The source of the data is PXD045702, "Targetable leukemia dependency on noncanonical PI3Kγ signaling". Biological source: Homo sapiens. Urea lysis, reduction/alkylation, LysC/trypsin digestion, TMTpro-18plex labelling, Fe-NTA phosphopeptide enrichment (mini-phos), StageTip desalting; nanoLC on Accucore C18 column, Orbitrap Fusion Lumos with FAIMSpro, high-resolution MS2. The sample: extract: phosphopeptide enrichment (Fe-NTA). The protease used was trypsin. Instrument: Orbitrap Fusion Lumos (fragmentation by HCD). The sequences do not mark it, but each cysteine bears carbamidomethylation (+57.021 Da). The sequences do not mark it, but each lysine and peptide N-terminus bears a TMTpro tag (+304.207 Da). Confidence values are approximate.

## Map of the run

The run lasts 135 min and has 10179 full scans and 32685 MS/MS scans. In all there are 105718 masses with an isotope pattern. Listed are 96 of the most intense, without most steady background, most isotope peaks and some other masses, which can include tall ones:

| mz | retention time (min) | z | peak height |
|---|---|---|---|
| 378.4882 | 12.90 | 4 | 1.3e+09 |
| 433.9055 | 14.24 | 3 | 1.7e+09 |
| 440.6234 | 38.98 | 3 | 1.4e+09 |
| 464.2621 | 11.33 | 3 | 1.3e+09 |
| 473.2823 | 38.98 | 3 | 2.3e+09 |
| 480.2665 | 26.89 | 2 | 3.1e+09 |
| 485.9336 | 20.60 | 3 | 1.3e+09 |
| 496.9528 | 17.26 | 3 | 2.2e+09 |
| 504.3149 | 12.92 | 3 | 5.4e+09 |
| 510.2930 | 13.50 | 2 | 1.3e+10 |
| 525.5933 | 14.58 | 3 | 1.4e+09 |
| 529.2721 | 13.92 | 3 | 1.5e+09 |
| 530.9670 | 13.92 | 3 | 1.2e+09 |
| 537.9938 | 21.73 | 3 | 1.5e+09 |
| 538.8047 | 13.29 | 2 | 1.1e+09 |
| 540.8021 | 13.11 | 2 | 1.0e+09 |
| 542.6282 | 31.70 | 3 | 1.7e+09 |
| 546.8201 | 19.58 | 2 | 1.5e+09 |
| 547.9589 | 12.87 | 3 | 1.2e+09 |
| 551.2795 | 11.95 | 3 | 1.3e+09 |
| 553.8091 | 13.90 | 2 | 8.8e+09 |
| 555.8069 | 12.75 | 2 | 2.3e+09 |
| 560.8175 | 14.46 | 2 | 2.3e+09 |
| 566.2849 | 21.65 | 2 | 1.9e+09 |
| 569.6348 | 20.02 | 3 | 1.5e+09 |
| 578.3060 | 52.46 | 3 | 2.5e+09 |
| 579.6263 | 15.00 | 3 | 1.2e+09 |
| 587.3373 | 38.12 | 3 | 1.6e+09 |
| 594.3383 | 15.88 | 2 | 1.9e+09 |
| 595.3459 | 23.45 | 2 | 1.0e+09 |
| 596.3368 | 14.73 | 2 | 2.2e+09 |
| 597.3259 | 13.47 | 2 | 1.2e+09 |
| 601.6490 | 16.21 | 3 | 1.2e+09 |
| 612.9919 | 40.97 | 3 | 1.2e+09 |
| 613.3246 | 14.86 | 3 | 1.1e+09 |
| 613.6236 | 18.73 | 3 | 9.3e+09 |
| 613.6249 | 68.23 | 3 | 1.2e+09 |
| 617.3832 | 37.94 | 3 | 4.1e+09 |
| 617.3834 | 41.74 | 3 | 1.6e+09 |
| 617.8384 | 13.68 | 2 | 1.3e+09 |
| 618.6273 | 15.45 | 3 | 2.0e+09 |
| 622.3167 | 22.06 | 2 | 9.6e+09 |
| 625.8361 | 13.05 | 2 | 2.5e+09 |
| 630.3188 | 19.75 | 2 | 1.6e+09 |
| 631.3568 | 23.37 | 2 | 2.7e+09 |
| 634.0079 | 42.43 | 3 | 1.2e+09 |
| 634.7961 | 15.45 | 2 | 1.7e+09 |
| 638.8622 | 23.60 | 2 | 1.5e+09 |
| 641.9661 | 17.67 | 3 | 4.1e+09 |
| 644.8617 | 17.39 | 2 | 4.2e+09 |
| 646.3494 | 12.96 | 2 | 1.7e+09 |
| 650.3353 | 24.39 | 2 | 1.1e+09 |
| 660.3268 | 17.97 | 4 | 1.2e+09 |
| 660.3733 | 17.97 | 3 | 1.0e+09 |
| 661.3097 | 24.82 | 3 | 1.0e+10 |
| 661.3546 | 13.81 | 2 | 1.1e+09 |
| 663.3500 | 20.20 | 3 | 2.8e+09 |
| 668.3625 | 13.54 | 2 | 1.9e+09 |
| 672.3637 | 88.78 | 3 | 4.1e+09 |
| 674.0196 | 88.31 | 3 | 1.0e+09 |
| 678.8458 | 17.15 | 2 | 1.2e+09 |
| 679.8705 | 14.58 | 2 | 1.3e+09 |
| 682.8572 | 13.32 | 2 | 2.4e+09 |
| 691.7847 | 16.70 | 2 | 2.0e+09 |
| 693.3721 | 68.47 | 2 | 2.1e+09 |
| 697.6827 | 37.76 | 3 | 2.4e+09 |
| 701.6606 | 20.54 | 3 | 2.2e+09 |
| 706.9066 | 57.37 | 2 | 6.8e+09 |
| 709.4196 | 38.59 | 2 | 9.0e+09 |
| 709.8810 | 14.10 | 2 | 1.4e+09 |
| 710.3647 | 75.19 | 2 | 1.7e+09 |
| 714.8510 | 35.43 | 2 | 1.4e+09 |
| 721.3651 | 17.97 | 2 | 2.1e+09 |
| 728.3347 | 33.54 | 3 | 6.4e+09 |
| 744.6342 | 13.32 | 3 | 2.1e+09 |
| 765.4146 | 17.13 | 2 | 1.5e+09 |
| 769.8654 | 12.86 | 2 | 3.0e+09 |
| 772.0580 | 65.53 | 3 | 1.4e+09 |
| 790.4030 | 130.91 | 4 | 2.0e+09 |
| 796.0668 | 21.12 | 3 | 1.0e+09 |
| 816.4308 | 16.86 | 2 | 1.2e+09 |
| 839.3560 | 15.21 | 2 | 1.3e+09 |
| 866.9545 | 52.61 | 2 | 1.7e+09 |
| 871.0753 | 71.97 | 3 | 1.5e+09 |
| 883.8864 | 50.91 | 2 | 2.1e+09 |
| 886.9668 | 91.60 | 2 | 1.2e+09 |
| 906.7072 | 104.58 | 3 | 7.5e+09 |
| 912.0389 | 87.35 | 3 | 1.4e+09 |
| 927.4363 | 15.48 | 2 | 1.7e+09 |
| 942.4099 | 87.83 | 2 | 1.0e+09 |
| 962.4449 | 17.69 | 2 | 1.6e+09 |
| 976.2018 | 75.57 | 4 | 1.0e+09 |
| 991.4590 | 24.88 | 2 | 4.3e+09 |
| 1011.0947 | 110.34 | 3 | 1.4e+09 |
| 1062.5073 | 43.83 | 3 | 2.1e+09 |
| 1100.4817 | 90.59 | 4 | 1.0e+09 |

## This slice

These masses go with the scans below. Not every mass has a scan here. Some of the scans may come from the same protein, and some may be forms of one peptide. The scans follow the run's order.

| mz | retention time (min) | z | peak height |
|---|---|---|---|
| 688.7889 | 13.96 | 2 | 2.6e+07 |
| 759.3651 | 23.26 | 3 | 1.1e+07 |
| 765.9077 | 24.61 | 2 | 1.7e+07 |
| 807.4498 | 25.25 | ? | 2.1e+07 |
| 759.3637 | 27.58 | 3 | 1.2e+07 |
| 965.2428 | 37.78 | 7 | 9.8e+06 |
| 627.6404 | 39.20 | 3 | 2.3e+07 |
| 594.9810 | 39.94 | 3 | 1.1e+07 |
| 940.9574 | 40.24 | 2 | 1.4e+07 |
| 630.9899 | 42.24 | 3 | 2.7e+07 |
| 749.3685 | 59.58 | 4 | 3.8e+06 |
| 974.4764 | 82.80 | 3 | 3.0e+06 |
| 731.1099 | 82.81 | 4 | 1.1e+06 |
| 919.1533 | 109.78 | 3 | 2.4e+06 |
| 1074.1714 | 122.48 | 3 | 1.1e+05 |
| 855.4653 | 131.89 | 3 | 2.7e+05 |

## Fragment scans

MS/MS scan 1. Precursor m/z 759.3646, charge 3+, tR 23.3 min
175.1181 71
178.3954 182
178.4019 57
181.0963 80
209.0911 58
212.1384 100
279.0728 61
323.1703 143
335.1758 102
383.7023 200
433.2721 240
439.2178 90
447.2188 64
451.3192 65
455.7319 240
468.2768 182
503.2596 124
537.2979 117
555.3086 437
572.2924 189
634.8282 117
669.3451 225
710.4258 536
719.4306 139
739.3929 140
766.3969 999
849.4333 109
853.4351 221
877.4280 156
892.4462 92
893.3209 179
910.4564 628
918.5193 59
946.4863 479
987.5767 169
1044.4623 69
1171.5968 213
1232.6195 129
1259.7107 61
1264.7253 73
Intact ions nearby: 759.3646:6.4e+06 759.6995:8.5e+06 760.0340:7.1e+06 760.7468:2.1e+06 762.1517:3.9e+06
Interpretation: YSPSNGPPQPT(+79.97)PPPHYR
Match probability: 0.99
Protein: Protein CBFA2T3 (CBFA2T3, O75081)
Peak assignments: 766.3969 [y6]; 910.4564 [b6]; 946.4863 [y8-H3PO4]; 555.3086 [b2]; 669.3451 [y5]; 853.4351 [b5]; 1171.5968 [y10-H3PO4]; 383.7023 [y6++]; 572.2924 [y4]; 468.2768 [b1]; 323.1703 [internal PPQ]; 739.3929 [b4]; 1232.6195 [b9]; 634.8282 [y11-H3PO4++]; 537.2979 [b2-H2O]; 849.4333 [y7-H3PO4]; 335.1758 [y5++]; 892.4462 [b6-H2O]; 175.1181 [y1]; 1044.4623 [y8]; 279.0728 [internal PT(+79.97)]

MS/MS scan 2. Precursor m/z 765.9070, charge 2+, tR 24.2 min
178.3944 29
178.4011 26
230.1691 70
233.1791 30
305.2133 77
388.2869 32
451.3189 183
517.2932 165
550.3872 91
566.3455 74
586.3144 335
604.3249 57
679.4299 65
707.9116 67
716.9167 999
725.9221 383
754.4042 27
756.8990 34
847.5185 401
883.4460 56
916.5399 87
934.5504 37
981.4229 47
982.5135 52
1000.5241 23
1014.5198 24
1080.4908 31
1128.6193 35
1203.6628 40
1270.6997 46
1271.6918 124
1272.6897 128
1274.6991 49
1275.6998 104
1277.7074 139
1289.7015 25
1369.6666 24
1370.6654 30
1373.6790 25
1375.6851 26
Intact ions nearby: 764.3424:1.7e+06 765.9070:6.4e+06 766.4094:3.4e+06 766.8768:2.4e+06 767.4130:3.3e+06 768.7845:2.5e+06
Interpretation: PDS(+79.97)PAEVK
Match probability: 0.99
Protein: Protein CBFA2T3 (CBFA2T3, O75081)
Peak assignments: 716.9167 [p-H3PO4++]; 847.5185 [y5]; 586.3144 [b3-H3PO4]; 451.3189 [y1]; 517.2932 [b2]; 550.3872 [y2]; 916.5399 [y6-H3PO4]; 305.2133 [whole tag]; 679.4299 [y3]; 883.4460 [b6-H3PO4]; 982.5135 [b7-H3PO4]; 981.4229 [b6]; 756.8990 [p-H2O++]; 1080.4908 [b7]; 754.4042 [b5-H3PO4]; 1014.5198 [y6]

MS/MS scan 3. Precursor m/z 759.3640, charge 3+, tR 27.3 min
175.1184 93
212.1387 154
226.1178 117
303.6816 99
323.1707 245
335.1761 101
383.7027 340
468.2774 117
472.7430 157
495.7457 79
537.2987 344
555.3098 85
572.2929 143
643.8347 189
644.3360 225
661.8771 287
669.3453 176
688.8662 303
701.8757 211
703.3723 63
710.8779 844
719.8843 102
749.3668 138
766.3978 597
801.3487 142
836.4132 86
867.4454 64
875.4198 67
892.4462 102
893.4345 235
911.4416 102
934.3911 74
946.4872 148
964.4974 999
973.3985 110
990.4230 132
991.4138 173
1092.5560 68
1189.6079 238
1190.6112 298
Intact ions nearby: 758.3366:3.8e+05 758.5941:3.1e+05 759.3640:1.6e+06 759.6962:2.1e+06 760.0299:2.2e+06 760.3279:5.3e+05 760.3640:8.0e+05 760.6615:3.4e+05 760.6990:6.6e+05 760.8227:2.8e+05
Same precursor as scan 1, but 4 min later. A modification may sit on another residue here, which would move the fragments between the two sites. Shared peaks include scan 1's b1, y1, y4, y5, y5++, y6 and y6++.
Interpretation: YS(+79.97)PSNGPPQPTPPPHYR
Match probability: 0.65
Alternative assignments: YSPS(+79.97)NGPPQPTPPPHYR (confidence 0.35)
Protein: Protein CBFA2T3 (CBFA2T3, O75081)
Peak assignments, assuming the first: 964.4974 [y8]; 766.3978 [y6]; 537.2987 [b2-H3PO4]; 383.7027 [y6++]; 1190.6112 [y10 iso1]; 323.1707 [internal PPQ]; 1189.6079 [y10]; 644.3360 [y11++ iso1]; 643.8347 [y11++]; 669.3453 [y5]; 946.4872 [y8-H2O]; 572.2929 [y4]; 801.3487 [b4-H2O]; 749.3668 [y6-NH3]; 990.4230 [b6]; 468.2774 [b1]; 226.1178 [internal PQ]; 973.3985 [b6-NH3]; 892.4462 [b6-H3PO4]; 335.1761 [y5++]; 175.1184 [y1]; 1092.5560 [y9]; 867.4454 [y7]

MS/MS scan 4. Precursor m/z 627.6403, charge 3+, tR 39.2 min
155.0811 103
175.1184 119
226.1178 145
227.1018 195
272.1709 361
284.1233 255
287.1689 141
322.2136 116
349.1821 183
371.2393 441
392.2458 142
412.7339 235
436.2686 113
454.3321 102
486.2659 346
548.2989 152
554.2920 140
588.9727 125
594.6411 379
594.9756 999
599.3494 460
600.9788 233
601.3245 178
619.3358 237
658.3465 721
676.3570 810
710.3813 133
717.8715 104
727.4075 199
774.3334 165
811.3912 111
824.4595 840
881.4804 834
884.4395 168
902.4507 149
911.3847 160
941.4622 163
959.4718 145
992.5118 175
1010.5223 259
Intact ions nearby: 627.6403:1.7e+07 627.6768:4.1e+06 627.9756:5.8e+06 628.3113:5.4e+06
Interpretation: SSS(+79.97)AGPEGPQLDVPR
Match probability: 0.50
Alternative assignments: SS(+79.97)SAGPEGPQLDVPR (confidence 0.45)
Protein: Protein CBFA2T3 (CBFA2T3, O75081)
Peak assignments, assuming the first: 594.9756 [p-H3PO4+++]; 824.4595 [y7]; 881.4804 [y8]; 676.3570 [b5-H3PO4]; 599.3494 [y5]; 371.2393 [y3]; 272.1709 [y2]; 486.2659 [y4]; 1010.5223 [y9]; 284.1233 [internal GPE]; 619.3358 [b4-H3PO4]; 412.7339 [y7++]; 727.4075 [y6]; 227.1018 [internal PE]; 992.5118 [y9-H2O]; 774.3334 [b5]; 548.2989 [b3-H3PO4]; 902.4507 [b7-H3PO4]; 959.4718 [b8-H3PO4]; 226.1178 [internal PQ]; 392.2458 [b1]; 554.2920 [y10++]; 710.3813 [y6-NH3]; 175.1184 [y1]; 155.0811 [internal GP]

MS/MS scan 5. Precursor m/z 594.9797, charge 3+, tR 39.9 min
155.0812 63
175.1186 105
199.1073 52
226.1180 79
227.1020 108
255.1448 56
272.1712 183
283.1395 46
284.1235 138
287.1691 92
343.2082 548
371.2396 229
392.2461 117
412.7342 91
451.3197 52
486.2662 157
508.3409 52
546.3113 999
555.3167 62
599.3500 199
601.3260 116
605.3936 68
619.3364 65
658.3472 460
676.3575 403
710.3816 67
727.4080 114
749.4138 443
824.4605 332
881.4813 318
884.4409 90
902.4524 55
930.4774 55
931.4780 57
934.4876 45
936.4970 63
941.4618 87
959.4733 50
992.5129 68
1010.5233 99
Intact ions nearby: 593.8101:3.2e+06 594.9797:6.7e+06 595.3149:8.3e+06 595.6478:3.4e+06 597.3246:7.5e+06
Interpretation: SS(-18.01)SAGPEGPQLDVPR
Match probability: 0.45
Alternative assignments: SSS(-18.01)AGPEGPQLDVPR (confidence 0.45)
Protein: Protein CBFA2T3 (CBFA2T3, O75081)
Peak assignments, assuming the first: 658.3472 [b5-H2O]; 676.3575 [b5]; 824.4605 [y7]; 881.4813 [y8]; 371.2396 [y3]; 599.3500 [y5]; 272.1712 [y2]; 486.2662 [y4]; 284.1235 [internal GPE]; 392.2461 [b1]; 601.3260 [b4-H2O]; 727.4080 [y6]; 227.1020 [internal PE]; 175.1186 [y1]; 1010.5233 [y9]; 412.7342 [y7++]; 884.4409 [b7-H2O]; 941.4618 [b8-H2O]; 226.1180 [internal PQ]; 992.5129 [y9-H2O]; 710.3816 [y6-NH3]; 619.3364 [b4]; 155.0812 [internal GP]; 931.4780 [a8]; 255.1448 [y2-NH3]; 902.4524 [b7]; 199.1073 [internal PE-CO]; 959.4733 [b8]; 283.1395 [internal GPQ]

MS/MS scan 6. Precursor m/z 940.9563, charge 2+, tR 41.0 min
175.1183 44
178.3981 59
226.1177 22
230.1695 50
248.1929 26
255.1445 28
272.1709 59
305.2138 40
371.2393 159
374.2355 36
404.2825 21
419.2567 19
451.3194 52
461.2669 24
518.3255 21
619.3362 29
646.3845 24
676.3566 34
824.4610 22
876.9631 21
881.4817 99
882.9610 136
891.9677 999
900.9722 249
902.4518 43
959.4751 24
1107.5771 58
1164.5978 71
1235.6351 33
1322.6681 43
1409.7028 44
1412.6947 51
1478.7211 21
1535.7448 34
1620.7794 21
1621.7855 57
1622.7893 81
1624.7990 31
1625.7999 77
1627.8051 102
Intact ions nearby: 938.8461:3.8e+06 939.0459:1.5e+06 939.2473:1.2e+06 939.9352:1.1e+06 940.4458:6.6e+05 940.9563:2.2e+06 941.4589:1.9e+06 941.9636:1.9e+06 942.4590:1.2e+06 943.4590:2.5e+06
Interpretation: S(+79.97)SSAGPEGPQLDVPR
Match probability: 0.98
Protein: Protein CBFA2T3 (CBFA2T3, O75081)
Peak assignments: 891.9677 [p-H3PO4++]; 371.2393 [y3]; 881.4817 [y8]; 1164.5978 [y11]; 272.1709 [y2]; 1107.5771 [y10]; 1412.6947 [b12-H3PO4]; 175.1183 [y1]; 1409.7028 [y14]; 902.4518 [b7-H3PO4]; 1322.6681 [y13]; 305.2138 [whole tag]; 676.3566 [b5-H3PO4]; 1235.6351 [y12]; 619.3362 [b4-H3PO4]; 255.1445 [y2-NH3]; 461.2669 [b2-H3PO4]; 959.4751 [b8-H3PO4]; 824.4610 [y7]; 226.1177 [internal PQ]

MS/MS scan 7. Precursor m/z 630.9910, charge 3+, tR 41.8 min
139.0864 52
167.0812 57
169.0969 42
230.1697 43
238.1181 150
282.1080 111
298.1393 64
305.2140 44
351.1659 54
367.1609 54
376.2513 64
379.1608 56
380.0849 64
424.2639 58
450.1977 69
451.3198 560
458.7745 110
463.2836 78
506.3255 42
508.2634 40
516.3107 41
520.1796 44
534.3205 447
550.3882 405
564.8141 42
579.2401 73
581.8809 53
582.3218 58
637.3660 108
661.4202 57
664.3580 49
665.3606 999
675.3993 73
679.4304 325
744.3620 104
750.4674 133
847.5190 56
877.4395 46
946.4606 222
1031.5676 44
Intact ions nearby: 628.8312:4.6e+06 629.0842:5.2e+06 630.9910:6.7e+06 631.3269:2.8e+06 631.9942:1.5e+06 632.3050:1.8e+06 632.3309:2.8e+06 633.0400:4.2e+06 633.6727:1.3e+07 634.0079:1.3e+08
Relative to scan 2, the neutral mass is about 360.15 Da heavier. The peaks in common include that scan's y1, y2, y3 and y5. Shifted by that mass: that scan's b2 to 877.4395 (b6 here).
Interpretation: ASAMPDS(+79.97)PAEVK
Match probability: 0.99
Protein: Protein CBFA2T3 (CBFA2T3, O75081)
Peak assignments: 665.3606 [b4]; 451.3198 [y1]; 534.3205 [b3]; 550.3882 [y2]; 679.4304 [y3]; 946.4606 [b7-H3PO4]; 750.4674 [y4]; 458.7745 [y6-H3PO4++]; 637.3660 [a4]; 463.2836 [b2]; 376.2513 [b1]; 298.1393 [internal PAE]; 380.0849 [internal PDS(+79.97)]; 424.2639 [y5++]; 661.4202 [y3-H2O]; 847.5190 [y5]; 877.4395 [b6]; 305.2140 [whole tag]; 1031.5676 [y7-H3PO4]; 506.3255 [a3]; 564.8141 [y8-H3PO4++]; 169.0969 [internal PA]; 516.3107 [b3-H2O]

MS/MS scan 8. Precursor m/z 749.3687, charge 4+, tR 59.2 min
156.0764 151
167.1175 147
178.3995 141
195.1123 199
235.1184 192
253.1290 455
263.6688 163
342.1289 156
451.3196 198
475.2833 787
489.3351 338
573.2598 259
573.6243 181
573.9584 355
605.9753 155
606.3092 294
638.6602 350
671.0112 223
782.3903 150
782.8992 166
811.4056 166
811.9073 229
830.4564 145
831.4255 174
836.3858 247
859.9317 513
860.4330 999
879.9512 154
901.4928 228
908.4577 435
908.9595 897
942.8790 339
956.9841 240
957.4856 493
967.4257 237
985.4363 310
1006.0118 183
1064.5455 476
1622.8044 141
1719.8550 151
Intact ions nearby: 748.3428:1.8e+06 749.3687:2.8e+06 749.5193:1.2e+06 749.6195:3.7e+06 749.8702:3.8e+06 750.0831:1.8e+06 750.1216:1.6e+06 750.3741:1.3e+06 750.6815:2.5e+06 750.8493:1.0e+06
Interpretation: ST(+79.97)PPSMPPPPPAASQGATRPPSFTPH
Match probability: 0.50
Alternative assignments: S(+79.97)TPPSMPPPPPAASQGATRPPSFTPH (confidence 0.40)
Protein: Protein CBFA2T3 (CBFA2T3, O75081)
Peak assignments, assuming the first: 860.4330 [y17++ iso1]; 908.9595 [y18++ iso1]; 475.2833 [b2-H3PO4]; 859.9317 [y17++]; 957.4856 [y19++ iso1]; 253.1290 [y2]; 908.4577 [y18++]; 573.9584 [y17+++ iso1]; 985.4363 [b6]; 606.3092 [y18+++ iso1]; 573.2598 [b2]; 836.3858 [b5-H2O]; 956.9841 [y19++]; 967.4257 [b6-H2O]; 811.9073 [y16++ iso1]; 235.1184 [y2-H2O]; 573.6243 [y17+++]; 811.4056 [y16++]; 605.9753 [y18+++]; 156.0764 [y1]

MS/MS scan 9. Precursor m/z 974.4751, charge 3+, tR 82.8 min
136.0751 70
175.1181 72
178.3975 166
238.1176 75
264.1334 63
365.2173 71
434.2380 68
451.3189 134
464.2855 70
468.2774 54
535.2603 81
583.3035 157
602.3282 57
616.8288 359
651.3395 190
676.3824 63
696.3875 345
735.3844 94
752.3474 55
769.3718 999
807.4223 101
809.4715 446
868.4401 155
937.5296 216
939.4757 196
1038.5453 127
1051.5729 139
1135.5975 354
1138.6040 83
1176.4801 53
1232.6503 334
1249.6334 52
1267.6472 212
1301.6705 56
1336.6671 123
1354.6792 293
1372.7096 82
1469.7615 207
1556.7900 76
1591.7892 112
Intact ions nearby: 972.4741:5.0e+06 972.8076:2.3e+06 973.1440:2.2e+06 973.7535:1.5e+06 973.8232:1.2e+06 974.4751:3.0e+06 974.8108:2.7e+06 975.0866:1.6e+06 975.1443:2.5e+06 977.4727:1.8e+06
Interpretation: YDLIQNSESPAS(+79.97)PPVAVPHSWSR
Match probability: 0.99
Protein: Trinucleotide repeat-containing gene 6C protein (TNRC6C, Q9HCJ0)
Peak assignments: 769.3718 [y6]; 809.4715 [b4]; 616.8288 [y11++]; 1135.5975 [y10]; 696.3875 [b3]; 1232.6503 [y11]; 1354.6792 [b9]; 937.5296 [b5]; 1267.6472 [b8]; 1469.7615 [y14-H3PO4]; 939.4757 [y8]; 651.3395 [y12-H3PO4++]; 583.3035 [b2]; 868.4401 [y7]; 1051.5729 [b6]; 1038.5453 [y9]; 1336.6671 [b9-H2O]; 1591.7892 [b12-H3PO4]; 735.3844 [y14-H3PO4++]; 1138.6040 [b7]; 1372.7096 [y13-H3PO4]; 535.2603 [y4]; 1556.7900 [y15-H3PO4]; 175.1181 [y1]; 365.2173 [internal PPVA]; 464.2855 [internal PPVAV]; 136.0751 [imm. Y]; 1301.6705 [y12-H3PO4]; 752.3474 [y6-NH3]; 468.2774 [b1]; 1249.6334 [b8-H2O]

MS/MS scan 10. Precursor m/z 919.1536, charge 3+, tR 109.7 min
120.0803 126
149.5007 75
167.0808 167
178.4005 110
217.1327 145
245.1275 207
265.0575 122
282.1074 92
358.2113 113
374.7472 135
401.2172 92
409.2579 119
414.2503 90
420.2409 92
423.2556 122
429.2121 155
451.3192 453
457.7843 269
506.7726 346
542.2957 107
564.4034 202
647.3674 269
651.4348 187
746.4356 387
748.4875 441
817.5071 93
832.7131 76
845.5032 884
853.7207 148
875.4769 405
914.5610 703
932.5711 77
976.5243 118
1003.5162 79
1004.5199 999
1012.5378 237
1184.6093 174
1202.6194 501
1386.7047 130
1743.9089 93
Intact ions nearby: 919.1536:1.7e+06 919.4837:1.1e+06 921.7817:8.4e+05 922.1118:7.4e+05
Interpretation: DGGLVEEPTPSPFLPS(+79.97)PSLK
Match probability: 0.99
Protein: Trinucleotide repeat-containing gene 6C protein (TNRC6C, Q9HCJ0)
Peak assignments: 1004.5199 [b7]; 914.5610 [y6-H3PO4]; 1202.6194 [b9]; 451.3192 [y1]; 748.4875 [y4]; 875.4769 [b6]; 746.4356 [b5]; 506.7726 [y6++]; 647.3674 [b4]; 457.7843 [y6-H3PO4++]; 1012.5378 [y6]; 245.1275 [internal PF]; 564.4034 [y2]; 651.4348 [y3]; 1184.6093 [b9-H2O]; 429.2121 [internal PSPF]; 217.1327 [internal PF-CO]; 374.7472 [y4++]; 1386.7047 [b11]; 120.0803 [imm. F]; 265.0575 [internal PS(+79.97)]; 409.2579 [y5-H3PO4++]; 976.5243 [a7]; 358.2113 [internal PFL]; 542.2957 [internal PSPFL]; 817.5071 [y5-H3PO4]; 1743.9089 [b14]; 420.2409 [b1]

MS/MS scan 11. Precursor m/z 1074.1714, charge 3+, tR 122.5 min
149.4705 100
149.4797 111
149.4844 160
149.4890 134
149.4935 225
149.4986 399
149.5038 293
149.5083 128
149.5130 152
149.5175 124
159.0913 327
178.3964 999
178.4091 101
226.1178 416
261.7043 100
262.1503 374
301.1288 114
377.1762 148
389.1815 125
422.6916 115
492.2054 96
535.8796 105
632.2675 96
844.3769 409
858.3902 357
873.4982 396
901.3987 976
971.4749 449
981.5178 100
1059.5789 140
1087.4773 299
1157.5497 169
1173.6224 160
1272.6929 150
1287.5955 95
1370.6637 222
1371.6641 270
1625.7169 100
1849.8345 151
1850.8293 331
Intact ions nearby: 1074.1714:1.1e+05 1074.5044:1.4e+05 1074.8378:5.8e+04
Interpretation: GSS(+79.97)ELLWGGVPQYSSSLWGPPSADDSR via the M+1 peak
Match probability: 0.50
Alternative assignments: GS(+79.97)SELLWGGVPQYSSSLWGPPSADDSR via the M+1 peak (confidence 0.40)
Protein: Trinucleotide repeat-containing gene 6C protein (TNRC6C, Q9HCJ0)
Peak assignments, assuming the first: 901.3987 [y9]; 971.4749 [b6]; 226.1178 [internal PQ]; 844.3769 [y8]; 873.4982 [b6-H3PO4]; 262.1503 [y2]; 858.3902 [b5]; 1850.8293 [y17 iso1]; 159.0913 [imm. W]; 1087.4773 [y10]; 1371.6641 [b10 iso1]; 1370.6637 [b10]; 1157.5497 [b7]; 1173.6224 [b9-H3PO4]; 1849.8345 [y17]; 1272.6929 [b10-H3PO4]; 377.1762 [y3]; 1059.5789 [b7-H3PO4]; 389.1815 [internal PQY]; 422.6916 [y8++]; 301.1288 [internal WGG]; 492.2054 [y4]; 632.2675 [y6-H2O]; 1287.5955 [y12]

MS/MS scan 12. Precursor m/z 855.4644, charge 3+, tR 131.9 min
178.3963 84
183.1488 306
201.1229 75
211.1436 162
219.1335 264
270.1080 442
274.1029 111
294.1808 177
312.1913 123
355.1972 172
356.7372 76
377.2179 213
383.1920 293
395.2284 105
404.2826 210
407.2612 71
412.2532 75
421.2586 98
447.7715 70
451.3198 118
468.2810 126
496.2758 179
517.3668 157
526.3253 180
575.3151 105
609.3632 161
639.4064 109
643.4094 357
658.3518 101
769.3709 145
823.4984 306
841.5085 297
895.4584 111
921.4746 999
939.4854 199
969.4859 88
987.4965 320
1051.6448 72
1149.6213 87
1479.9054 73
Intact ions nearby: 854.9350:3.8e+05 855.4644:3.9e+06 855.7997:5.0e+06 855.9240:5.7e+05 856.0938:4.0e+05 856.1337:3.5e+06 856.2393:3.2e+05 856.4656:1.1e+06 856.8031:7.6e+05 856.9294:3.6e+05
Interpretation: VIGS(+79.97)PTPLTTLLPGDLLSGESL
Match probability: 0.90
Protein: Trinucleotide repeat-containing gene 6C protein (TNRC6C, Q9HCJ0)
Peak assignments: 921.4746 [b6-H2O]; 270.1080 [internal PGD]; 643.4094 [b4-H3PO4]; 987.4965 [y10]; 183.1488 [internal PL-CO]; 841.5085 [b6-H3PO4]; 383.1920 [internal LPGD]; 219.1335 [y2]; 404.2826 [b1]; 939.4854 [b6]; 526.3253 [internal PLTTL]; 496.2758 [internal PGDLL]; 294.1808 [internal TPL-H2O]; 211.1436 [internal PL]; 517.3668 [b2]; 312.1913 [internal TPL]; 274.1029 [internal SGE]; 639.4064 [internal PLTTLL]; 969.4859 [y10-H2O]; 1149.6213 [b8]; 201.1229 [y2-H2O]; 1479.9054 [b12-H3PO4]; 1051.6448 [b8-H3PO4]

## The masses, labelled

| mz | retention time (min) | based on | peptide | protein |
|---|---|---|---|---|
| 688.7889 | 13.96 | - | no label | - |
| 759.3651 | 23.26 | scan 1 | YSPSNGPPQPT(+79.97)PPPHYR | CBFA2T3 |
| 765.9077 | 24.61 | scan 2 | PDS(+79.97)PAEVK | CBFA2T3 |
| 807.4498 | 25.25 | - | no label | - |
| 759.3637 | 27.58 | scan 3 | YS(+79.97)PSNGPPQPTPPPHYR (site uncertain) | CBFA2T3 |
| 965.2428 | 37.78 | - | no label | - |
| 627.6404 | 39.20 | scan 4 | SSS(+79.97)AGPEGPQLDVPR (site uncertain) | CBFA2T3 |
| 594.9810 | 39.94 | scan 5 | SS(-18.01)SAGPEGPQLDVPR (site uncertain) | CBFA2T3 |
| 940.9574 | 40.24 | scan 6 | S(+79.97)SSAGPEGPQLDVPR | CBFA2T3 |
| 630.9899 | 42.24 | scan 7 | ASAMPDS(+79.97)PAEVK | CBFA2T3 |
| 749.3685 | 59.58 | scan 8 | ST(+79.97)PPSMPPPPPAASQGATRPPSFTPH (site uncertain) | CBFA2T3 |
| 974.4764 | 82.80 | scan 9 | YDLIQNSESPAS(+79.97)PPVAVPHSWSR | TNRC6C |
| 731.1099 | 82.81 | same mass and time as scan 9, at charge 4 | YDLIQNSESPAS(+79.97)PPVAVPHSWSR | TNRC6C |
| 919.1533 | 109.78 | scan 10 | DGGLVEEPTPSPFLPS(+79.97)PSLK | TNRC6C |
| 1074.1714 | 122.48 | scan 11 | GSS(+79.97)ELLWGGVPQYSSSLWGPPSADDSR via the M+1 peak (site uncertain) | TNRC6C |
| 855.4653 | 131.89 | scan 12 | VIGS(+79.97)PTPLTTLLPGDLLSGESL | TNRC6C |

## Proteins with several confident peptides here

- Scans 1, 2, 3, 4, 5, 6, 7 and 8: 5 peptides of Protein CBFA2T3 (CBFA2T3, O75081). These scans cover residues 59-70, 75-100, 327-343 and 457-471 of its 653 residues.
- Scans 9, 10, 11 and 12: 4 peptides of Trinucleotide repeat-containing gene 6C protein (TNRC6C, Q9HCJ0). These scans cover residues 1228-1247, 1554-1576 and 1888-1936 of its 1936 residues.